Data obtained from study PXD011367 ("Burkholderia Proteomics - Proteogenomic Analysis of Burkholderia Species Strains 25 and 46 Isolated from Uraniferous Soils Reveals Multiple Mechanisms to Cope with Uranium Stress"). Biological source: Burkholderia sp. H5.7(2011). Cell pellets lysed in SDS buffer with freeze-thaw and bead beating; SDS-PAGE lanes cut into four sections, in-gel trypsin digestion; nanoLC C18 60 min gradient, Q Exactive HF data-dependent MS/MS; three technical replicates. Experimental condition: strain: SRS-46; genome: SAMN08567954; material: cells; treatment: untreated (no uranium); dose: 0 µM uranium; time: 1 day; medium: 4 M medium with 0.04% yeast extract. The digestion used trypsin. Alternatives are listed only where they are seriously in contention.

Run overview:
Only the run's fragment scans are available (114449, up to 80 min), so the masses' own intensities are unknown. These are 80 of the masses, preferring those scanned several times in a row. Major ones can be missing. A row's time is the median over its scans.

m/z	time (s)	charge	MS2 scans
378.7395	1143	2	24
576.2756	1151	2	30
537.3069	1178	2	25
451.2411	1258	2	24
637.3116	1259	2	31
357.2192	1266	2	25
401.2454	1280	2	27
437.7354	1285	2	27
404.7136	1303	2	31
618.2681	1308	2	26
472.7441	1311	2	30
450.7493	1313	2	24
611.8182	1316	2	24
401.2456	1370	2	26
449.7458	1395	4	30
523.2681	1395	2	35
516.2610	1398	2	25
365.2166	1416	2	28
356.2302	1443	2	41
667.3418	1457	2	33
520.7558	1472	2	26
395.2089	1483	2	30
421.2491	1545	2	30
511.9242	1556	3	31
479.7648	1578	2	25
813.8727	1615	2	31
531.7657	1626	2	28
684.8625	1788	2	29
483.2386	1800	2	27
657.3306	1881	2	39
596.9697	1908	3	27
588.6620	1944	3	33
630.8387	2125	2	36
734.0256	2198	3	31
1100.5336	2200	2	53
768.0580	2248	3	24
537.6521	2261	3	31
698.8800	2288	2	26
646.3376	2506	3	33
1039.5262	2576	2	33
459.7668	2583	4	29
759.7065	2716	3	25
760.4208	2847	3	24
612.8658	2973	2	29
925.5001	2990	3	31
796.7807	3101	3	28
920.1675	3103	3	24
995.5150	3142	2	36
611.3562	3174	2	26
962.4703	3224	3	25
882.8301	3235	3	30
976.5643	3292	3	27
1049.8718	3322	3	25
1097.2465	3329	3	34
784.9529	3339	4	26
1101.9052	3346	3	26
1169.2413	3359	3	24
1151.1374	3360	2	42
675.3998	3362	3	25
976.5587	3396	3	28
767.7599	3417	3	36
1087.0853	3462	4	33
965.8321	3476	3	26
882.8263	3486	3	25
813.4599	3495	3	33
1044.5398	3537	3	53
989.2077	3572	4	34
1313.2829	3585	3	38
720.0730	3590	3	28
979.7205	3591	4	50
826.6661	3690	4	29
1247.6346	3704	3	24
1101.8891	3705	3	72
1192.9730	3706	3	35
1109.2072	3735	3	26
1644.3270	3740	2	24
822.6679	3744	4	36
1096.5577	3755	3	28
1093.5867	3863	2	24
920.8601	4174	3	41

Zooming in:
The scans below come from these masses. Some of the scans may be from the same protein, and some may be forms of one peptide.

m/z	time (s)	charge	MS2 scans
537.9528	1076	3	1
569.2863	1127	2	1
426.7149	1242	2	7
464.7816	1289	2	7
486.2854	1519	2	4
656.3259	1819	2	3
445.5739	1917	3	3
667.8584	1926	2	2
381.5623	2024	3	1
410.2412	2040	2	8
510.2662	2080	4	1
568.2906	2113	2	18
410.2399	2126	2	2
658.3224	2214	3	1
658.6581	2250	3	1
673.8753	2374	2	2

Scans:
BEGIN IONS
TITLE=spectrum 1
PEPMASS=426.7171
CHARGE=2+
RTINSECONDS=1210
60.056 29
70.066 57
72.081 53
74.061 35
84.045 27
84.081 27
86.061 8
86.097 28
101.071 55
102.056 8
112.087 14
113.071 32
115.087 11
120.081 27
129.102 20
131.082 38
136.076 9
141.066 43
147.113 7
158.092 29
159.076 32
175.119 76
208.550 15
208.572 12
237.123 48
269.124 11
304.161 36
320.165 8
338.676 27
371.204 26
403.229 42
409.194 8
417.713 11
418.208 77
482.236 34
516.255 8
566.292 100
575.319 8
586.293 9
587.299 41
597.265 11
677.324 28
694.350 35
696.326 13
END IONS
Top candidate: GTQYVER
Assignment confidence: highly likely, 95%
Labelled peaks:
imm V: 72.081
imm T: 74.061
imm E-H2O: 84.045
imm Q: 101.071
imm E: 102.056
imm R-NH3: 112.087
a2: 131.082
imm Y: 136.076
b2-H2O: 141.066
y1-NH3: 158.092
b2: 159.076
y1: 175.119
b3-H2O: 269.124
y2: 304.161
y5-H2O(2+): 338.676
y3: 403.229
y4: 566.292
y5-NH3: 677.324
y5: 694.350
Likely also present: RVDYSGR, 2+, precursor 426.72. Ions: b3 371.204, y4 482.236, y5 597.265, y6 696.326

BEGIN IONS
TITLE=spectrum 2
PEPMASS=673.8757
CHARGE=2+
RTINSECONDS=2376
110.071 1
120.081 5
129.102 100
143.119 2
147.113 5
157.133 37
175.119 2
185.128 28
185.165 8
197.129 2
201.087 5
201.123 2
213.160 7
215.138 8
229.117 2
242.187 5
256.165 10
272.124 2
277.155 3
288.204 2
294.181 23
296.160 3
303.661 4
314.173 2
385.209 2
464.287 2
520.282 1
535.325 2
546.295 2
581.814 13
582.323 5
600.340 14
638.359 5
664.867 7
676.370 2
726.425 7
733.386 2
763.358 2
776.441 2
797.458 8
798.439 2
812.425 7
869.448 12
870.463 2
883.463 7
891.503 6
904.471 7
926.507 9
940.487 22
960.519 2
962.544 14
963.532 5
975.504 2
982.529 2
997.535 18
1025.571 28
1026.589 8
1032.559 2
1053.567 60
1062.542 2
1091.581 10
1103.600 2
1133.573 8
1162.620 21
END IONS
Top candidate: ALAEAAREAGLKF
Assignment confidence: almost certain, 99%
Labelled peaks:
imm F: 120.081
a2: 157.133
b2: 185.128
int AE: 201.087
int LK: 242.187
b3: 256.165
int AEA: 272.124
y2-NH3: 277.155
y2: 294.181
b4: 385.209
y4: 464.287
y5: 535.325
y10(2+): 546.295
y11(2+): 581.814
y12(2+): 638.359
precursor-H2O(2+): 664.867
b8: 812.425
b9: 883.463
y8: 891.503
b10: 940.487
y9: 962.544
a11: 1025.571
b11: 1053.567
y10: 1091.581
y11: 1162.620
Likely also present: EIAAGQVGVEMLK, 2+, precursor 672.86. Ions: y1 147.113, b3 314.173, y4 520.282, y6 676.370, y9 960.519

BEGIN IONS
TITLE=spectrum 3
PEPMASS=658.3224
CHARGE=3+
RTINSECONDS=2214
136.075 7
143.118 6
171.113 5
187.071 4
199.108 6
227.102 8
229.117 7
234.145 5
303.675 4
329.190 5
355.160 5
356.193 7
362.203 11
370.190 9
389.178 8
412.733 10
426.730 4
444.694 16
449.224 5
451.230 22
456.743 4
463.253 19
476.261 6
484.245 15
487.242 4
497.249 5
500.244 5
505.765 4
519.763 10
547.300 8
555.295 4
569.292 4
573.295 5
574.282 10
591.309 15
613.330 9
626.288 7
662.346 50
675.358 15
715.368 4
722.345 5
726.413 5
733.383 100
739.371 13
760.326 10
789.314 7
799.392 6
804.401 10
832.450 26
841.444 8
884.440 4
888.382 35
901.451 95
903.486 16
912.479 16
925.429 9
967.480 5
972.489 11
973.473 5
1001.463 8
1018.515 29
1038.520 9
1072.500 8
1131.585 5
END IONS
Top candidate: VGDHSTYQLAPEQAFGPR
Assignment confidence: almost certain, 99%
Labelled peaks:
imm Y: 136.075
y3: 329.190
int PEQ: 355.160
b8(2+): 444.694
y8(2+): 451.230
y4: 476.261
y5: 547.300
y6: 675.358
y13(2+): 739.371
b7: 760.326
y7: 804.401
b8: 888.382
y8: 901.451
y9: 972.489
a9: 973.473
b9: 1001.463
b10: 1072.500

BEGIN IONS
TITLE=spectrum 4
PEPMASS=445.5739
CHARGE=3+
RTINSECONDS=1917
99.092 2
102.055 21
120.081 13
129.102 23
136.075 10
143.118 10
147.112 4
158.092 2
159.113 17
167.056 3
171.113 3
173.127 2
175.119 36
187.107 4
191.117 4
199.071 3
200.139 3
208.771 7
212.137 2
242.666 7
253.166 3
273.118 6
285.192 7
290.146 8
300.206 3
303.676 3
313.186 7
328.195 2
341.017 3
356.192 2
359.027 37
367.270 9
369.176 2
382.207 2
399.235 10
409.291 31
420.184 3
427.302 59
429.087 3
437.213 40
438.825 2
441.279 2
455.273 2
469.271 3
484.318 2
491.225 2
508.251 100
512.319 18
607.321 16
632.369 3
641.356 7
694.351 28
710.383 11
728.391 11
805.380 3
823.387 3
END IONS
Top candidate: AKAAGIESVAFDR
Assignment confidence: almost certain, 98%
Labelled peaks:
imm E: 102.055
imm F: 120.081
int GI-CO: 143.118
y1-NH3: 158.092
int SV-CO: 159.113
int GI: 171.113
y1: 175.119
int SV: 187.107
b5-H2O(2+): 191.117
b2: 200.139
b3-H2O: 253.166
y2-NH3: 273.118
y2: 290.146
int AAGI: 313.186
int KAAG: 328.195
b5-NH3: 382.207
b5: 399.235
y3-NH3: 420.184
y3: 437.213
y4-NH3: 491.225
y4: 508.251
b6: 512.319
y5: 607.321
b7: 641.356
y6: 694.351
b8-H2O: 710.383
b8: 728.391
y7-H2O: 805.380
y7: 823.387

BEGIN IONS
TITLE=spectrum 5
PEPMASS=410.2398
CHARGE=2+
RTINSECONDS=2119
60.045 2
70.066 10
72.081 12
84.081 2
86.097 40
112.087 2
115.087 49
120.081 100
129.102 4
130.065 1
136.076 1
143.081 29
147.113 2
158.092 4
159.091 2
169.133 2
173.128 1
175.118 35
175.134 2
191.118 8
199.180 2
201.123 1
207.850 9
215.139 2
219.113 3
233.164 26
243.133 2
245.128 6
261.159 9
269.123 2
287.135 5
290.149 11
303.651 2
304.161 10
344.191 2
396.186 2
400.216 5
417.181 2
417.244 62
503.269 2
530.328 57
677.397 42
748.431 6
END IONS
Top candidate: AAFLLER
Assignment confidence: highly likely, 95%
Labelled peaks:
imm L/I: 86.097
imm R-NH3: 112.087
a2: 115.087
imm F: 120.081
b2: 143.081
y1-NH3: 158.092
y1: 175.118
int AF-CO: 191.118
int LE-CO: 215.139
int AF: 219.113
int FL-CO: 233.164
int LE: 243.133
int FL: 261.159
y2-NH3: 287.135
b3: 290.149
y2: 304.161
y3-NH3: 400.216
y3: 417.244
y4: 530.328
y5: 677.397
y6: 748.431

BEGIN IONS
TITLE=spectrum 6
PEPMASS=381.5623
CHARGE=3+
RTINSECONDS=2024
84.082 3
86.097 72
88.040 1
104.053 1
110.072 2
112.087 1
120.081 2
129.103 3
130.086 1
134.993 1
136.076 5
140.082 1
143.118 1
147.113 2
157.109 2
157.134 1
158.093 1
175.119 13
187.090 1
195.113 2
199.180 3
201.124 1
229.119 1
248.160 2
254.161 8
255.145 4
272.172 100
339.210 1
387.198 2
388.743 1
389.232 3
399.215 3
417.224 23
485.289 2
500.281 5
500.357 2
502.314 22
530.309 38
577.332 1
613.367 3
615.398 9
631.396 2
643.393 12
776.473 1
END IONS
Top candidate: RPYLIIDPR
Assignment confidence: almost certain, 99%
Labelled peaks:
imm L/I: 86.097
imm D: 88.040
imm R-NH3: 112.087
imm Y: 136.076
y1-H2O: 157.109
y1-NH3: 158.093
y1: 175.119
int ID-CO: 201.124
int ID: 229.119
b2: 254.161
y2-NH3: 255.145
y2: 272.172
y3: 387.198
a3: 389.232
b3-H2O: 399.215
b3: 417.224
y4: 500.281
a4: 502.314
b4: 530.309
y5: 613.367
a5: 615.398
b5: 643.393

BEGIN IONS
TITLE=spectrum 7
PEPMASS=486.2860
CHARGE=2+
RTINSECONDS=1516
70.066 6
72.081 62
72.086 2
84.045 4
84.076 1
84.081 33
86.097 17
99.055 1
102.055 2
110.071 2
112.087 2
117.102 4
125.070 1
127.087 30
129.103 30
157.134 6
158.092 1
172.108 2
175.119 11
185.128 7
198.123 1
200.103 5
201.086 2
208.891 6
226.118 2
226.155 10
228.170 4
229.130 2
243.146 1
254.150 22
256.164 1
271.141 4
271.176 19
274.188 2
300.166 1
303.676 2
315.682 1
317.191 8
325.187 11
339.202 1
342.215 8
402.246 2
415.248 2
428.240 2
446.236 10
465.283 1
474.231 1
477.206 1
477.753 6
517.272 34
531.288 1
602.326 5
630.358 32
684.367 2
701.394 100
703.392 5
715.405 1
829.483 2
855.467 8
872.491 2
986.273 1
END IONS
Top candidate: VK[Carbamyl]ALAEAAR
Assignment confidence: more likely than not, 75%
Other contenders: [Carbamyl]-VKALAEAAR - less likely, 15%
Labelled peaks for the leading candidate:
imm V: 72.081
imm E-H2O: 84.045
imm L/I: 86.097
imm E: 102.055
imm R-NH3: 112.087
int AL-CO: 157.134
y1-NH3: 158.092
y1: 175.119
int AL: 185.128
int AE: 201.086
y2-NH3: 229.130
int K[Carbamyl]A: 243.146
b2-NH3: 254.150
int ALA: 256.164
b2: 271.176
y3-NH3: 300.166
y6(2+): 315.682
y3: 317.191
b3-NH3: 325.187
b3: 342.215
y8-NH3(2+): 428.240
y4: 446.236
y5: 517.272
y6: 630.358
y7-NH3: 684.367
y7: 701.394
y8-NH3: 855.467
y8: 872.491

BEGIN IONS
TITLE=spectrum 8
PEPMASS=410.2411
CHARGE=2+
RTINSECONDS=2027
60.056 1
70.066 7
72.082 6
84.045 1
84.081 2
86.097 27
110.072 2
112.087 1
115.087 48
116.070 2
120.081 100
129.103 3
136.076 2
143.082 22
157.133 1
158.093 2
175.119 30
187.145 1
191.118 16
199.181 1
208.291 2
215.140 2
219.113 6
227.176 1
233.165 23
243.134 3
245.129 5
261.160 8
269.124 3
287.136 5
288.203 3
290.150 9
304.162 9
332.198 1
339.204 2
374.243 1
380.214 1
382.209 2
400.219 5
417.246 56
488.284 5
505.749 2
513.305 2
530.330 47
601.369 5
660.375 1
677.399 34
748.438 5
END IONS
The same precursor as scan 5, but 2 min earlier. The peaks in common include that scan's b2, b3, y1, y2, y3, y4, y5 and y6.
Top candidate: AAFLLER
Assignment confidence: highly likely, 95%
Labelled peaks:
imm E-H2O: 84.045
imm L/I: 86.097
imm R-NH3: 112.087
a2: 115.087
imm F: 120.081
b2: 143.082
y1-NH3: 158.093
y1: 175.119
int AF-CO: 191.118
int LL-CO: 199.181
int LE-CO: 215.140
int AF: 219.113
int LL: 227.176
int FL-CO: 233.165
int LE: 243.134
int FL: 261.160
y2-NH3: 287.136
b3: 290.150
y2: 304.162
int AFL: 332.198
y5(2+): 339.204
int FLL: 374.243
y3-NH3: 400.219
y3: 417.246
y4-NH3: 513.305
y4: 530.330
y5-NH3: 660.375
y5: 677.399
y6: 748.438

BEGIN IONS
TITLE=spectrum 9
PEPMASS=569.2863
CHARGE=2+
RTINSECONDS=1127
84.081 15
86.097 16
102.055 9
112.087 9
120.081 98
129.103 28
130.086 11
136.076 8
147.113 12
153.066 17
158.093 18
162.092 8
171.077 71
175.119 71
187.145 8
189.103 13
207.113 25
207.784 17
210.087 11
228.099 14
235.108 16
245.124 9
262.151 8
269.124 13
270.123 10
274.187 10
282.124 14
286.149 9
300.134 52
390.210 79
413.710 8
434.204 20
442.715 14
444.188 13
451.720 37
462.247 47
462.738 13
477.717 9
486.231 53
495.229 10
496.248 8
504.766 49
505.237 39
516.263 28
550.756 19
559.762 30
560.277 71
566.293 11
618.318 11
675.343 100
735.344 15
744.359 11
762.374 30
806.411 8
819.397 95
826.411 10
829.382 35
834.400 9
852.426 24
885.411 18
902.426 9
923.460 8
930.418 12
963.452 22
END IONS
Top candidate: ERGTQYVER
Assignment confidence: almost certain, 99%
Labelled peaks:
a1: 102.055
imm R-NH3: 112.087
imm Y: 136.076
y1-NH3: 158.093
y1: 175.119
b2-NH3: 269.124
b2: 286.149
y8-NH3(2+): 496.248
y8(2+): 504.766
precursor-H2O(2+): 560.277
y4: 566.293
b6: 735.344
a7: 806.411
b7: 834.400
y7: 852.426
b8: 963.452

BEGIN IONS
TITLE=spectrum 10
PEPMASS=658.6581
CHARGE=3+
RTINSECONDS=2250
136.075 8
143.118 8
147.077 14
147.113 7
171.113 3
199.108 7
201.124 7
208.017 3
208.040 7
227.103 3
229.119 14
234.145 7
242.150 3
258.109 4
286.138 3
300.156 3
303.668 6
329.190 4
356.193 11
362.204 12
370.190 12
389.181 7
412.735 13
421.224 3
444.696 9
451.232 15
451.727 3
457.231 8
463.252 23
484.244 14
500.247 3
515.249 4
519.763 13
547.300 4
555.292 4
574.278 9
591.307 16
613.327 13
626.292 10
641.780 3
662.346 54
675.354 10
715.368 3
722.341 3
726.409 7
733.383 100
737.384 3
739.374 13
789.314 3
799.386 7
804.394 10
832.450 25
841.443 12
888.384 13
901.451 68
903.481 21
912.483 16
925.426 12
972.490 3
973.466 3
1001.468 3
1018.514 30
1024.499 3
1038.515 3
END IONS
Top candidate: VGDHSTYQLAPEQAFGPR with an M+1 precursor
Assignment confidence: highly likely, 90%
Labelled peaks:
imm Y: 136.075
y3: 329.190
b8(2+): 444.696
y8(2+): 451.232
y5: 547.300
y6: 675.354
y13(2+): 739.374
y7: 804.394
b8: 888.384
y8: 901.451
y9: 972.490
b9: 1001.468

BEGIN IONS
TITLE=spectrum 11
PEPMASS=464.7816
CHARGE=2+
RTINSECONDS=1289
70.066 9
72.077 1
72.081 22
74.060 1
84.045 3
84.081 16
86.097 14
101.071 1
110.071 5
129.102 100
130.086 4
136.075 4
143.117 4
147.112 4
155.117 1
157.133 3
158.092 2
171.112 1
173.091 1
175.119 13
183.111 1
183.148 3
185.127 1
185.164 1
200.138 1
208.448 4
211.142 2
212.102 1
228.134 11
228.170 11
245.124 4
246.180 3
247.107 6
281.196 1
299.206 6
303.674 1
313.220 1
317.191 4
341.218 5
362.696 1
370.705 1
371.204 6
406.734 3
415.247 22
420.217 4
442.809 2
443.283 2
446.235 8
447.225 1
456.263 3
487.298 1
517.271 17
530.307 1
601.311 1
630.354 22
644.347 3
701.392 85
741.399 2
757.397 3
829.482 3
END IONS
Top candidate: VKALAEAAR
Assignment confidence: almost certain, 99%
Labelled peaks:
imm V: 72.081
imm E-H2O: 84.045
imm K-NH3: 84.081
imm L/I: 86.097
int AL-CO: 157.133
y1-NH3: 158.092
y1: 175.119
int AL: 185.127
int KA: 200.138
b2-NH3: 211.142
b2: 228.170
b3-H2O: 281.196
b3: 299.206
int KAL: 313.220
y3: 317.191
y8-NH3(2+): 406.734
y8(2+): 415.247
y4: 446.235
precursor-NH3(2+): 456.263
y5: 517.271
y6: 630.354
y7: 701.392
y8: 829.482

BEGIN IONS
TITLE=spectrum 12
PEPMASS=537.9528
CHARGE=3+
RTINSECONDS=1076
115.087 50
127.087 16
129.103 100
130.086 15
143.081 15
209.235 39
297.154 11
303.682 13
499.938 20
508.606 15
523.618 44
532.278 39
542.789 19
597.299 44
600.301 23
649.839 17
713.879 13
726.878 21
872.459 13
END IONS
Top candidate: unidentified

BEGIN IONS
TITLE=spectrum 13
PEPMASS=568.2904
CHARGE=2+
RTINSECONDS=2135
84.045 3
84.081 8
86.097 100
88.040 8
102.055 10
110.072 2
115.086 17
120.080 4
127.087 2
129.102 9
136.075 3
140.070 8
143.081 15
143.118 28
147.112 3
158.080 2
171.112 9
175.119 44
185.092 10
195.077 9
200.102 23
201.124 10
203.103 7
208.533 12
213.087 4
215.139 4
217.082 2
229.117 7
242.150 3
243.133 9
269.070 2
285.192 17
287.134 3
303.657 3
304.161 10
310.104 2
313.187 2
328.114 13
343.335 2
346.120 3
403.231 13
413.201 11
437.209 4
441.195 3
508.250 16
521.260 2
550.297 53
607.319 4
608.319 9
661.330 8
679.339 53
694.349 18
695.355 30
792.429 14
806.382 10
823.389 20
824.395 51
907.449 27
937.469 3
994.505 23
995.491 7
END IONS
Relative to scan 4, the neutral mass is about 199.13 Da lighter. Shared peaks include scan 4's y1, y3, y4, y5, y6 and y7. Moved by the same mass: that scan's b5 to 200.102 (b3 here), b6 to 313.187 (b4 here).
Top candidate: AAGIESVAFDR
Assignment confidence: almost certain, 99%
Labelled peaks:
imm E-H2O: 84.045
imm L/I: 86.097
imm D: 88.040
imm E: 102.055
a2: 115.086
imm F: 120.080
b2: 143.081
y1: 175.119
b3: 200.102
int AGI: 242.150
a4: 285.192
y5(2+): 304.161
b4: 313.187
y3: 437.209
y4: 508.250
y5: 607.319
y6: 694.349
y7: 823.389
Likely also present: ETDLEFVER, 2+, precursor 569.28. Ions: y3 403.231, y4 550.297, y5 679.339, y6 792.429, y7 907.449

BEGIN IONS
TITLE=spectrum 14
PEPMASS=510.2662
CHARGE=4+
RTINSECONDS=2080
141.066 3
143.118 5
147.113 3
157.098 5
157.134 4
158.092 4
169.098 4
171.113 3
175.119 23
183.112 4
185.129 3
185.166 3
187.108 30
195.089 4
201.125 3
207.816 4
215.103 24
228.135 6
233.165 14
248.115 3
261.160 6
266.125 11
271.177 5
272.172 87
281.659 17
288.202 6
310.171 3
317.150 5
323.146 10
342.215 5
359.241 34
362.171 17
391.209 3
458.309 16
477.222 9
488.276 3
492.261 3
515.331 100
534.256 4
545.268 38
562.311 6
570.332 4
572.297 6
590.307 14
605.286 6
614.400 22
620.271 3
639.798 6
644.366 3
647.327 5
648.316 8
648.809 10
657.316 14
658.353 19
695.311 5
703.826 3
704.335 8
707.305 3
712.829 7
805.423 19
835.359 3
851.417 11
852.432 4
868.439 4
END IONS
Top candidate: AGHGPGIGGFKDDSQVGVALR
Assignment confidence: almost certain, 99%
Labelled peaks:
int GI-CO: 143.118
int VG: 157.098
int AL-CO: 157.134
y1-NH3: 158.092
int GI: 171.113
y1: 175.119
int AL: 185.129
int GH: 195.089
int QV: 228.135
b3-H2O: 248.115
b3: 266.125
y2-NH3: 271.177
y2: 288.202
b4: 323.146
y3-NH3: 342.215
y3: 359.241
y4: 458.309
b6: 477.222
y5: 515.331
a7: 562.311
b7-H2O: 572.297
b7: 590.307
b13(2+): 605.286
y6: 614.400
b14-H2O(2+): 639.798
b8: 647.327
b14(2+): 648.809
b15-H2O(2+): 703.826
b15(2+): 712.829
b10: 851.417

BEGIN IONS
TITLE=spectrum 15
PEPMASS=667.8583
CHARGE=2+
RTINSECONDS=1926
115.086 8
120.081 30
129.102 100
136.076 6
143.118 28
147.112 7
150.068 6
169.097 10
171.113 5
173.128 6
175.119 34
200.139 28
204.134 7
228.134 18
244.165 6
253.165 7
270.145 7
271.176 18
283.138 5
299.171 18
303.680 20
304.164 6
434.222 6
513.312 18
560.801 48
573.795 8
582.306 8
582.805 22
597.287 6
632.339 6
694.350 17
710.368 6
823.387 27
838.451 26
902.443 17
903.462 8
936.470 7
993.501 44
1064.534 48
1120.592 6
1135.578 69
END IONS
Same neutral mass as scan 4, in a different charge state and at about the same time. Recurring here: scan 4's b2, y1, y6 and y7.
Top candidate: AKAAGIESVAFDR
Assignment confidence: almost certain, 99%
Labelled peaks:
imm F: 120.081
int GI-CO: 143.118
int GI: 171.113
y1: 175.119
b2: 200.139
b3-H2O: 253.165
b3: 271.176
y12(2+): 632.339
y6: 694.350
y7: 823.387
y8: 936.470
y9: 993.501
y10: 1064.534
y11: 1135.578

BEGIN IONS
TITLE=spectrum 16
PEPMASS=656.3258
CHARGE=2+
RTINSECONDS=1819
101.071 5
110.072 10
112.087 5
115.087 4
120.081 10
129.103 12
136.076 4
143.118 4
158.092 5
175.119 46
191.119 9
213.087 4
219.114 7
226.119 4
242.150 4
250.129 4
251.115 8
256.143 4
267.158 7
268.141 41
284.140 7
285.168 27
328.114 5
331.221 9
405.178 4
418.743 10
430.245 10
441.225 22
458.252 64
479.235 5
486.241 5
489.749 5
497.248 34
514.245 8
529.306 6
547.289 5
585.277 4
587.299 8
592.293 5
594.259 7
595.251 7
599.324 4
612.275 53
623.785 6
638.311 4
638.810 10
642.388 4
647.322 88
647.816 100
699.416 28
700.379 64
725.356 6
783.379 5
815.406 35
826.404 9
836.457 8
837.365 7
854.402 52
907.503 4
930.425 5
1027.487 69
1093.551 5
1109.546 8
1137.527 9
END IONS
Top candidate: [Carbamidomethyl]-RAPDDIEPWR
Assignment confidence: about even, 50%
Other contenders: [Carbamidomethyl]-RPADDIEPWR - less likely, 20%; none of these - less likely, 30%
Labelled peaks for the leading candidate:
imm R-NH3: 112.087
y1-NH3: 158.092
y1: 175.119
int PD: 213.087
int PW-CO: 256.143
b2-H2O: 267.158
b2-NH3: 268.141
int PW: 284.140
b2: 285.168
int PDD: 328.114
y3-NH3: 441.225
y3: 458.252
b4-H2O: 479.235
b4: 497.248
y8(2+): 514.245
y4: 587.299
b5-H2O: 594.259
b5-NH3: 595.251
b5: 612.275
precursor-H2O(2+): 647.322
precursor-NH3(2+): 647.816
y5: 700.379
b6: 725.356
y6: 815.406
a7: 826.404
b7: 854.402
y7: 930.425
y8: 1027.487
a9: 1109.546
b9: 1137.527

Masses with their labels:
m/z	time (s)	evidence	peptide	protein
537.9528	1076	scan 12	unknown	-
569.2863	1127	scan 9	ERGTQYVER	Poly(3-hydroxyalkanoate) synthetase (A0AAE8T777)
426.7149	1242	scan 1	GTQYVER	Poly(3-hydroxyalkanoate) synthetase (A0AAE8T777)
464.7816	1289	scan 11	VKALAEAAR	rplR
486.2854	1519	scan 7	VK[Carbamyl]ALAEAAR (site uncertain)	rplR
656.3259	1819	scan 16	[Carbamidomethyl]-RAPDDIEPWR (only a guess)	-
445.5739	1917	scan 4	AKAAGIESVAFDR	rplR
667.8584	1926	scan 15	AKAAGIESVAFDR	rplR
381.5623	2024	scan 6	RPYLIIDPR	Poly(3-hydroxyalkanoate) synthetase (A0AAE8T777)
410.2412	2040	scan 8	AAFLLER	Poly(3-hydroxyalkanoate) synthetase (A0AAE8T777)
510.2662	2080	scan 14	AGHGPGIGGFKDDSQVGVALR	Poly(3-hydroxyalkanoate) synthetase (A0AAE8T777)
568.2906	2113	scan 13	AAGIESVAFDR	rplR
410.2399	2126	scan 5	AAFLLER	Poly(3-hydroxyalkanoate) synthetase (A0AAE8T777)
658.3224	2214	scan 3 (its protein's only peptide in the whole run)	VGDHSTYQLAPEQAFGPR	Peptidyl-prolyl cis-trans isomerase (A0A103PTM8) (rests on one peptide)
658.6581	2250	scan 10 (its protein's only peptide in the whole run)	VGDHSTYQLAPEQAFGPR with an M+1 precursor	Peptidyl-prolyl cis-trans isomerase (A0A103PTM8) (rests on one peptide)
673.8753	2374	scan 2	ALAEAAREAGLKF	rplR

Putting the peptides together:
- Scans 1, 5, 6, 8, 9 and 14: 5 peptides of Poly(3-hydroxyalkanoate) synthetase (NCTC10661_06886, A0AAE8T777, Burkholderia cepacia). These scans cover residues 84-92, 138-167 and 656-662 of its 782 residues.
- Scans 2, 4, 7, 11, 13 and 15: 4 peptides of Large ribosomal subunit protein uL18 (rplR, A0A105YB57, Burkholderia ubonensis). These scans cover residues 86-98 and 107-121 of its 121 residues.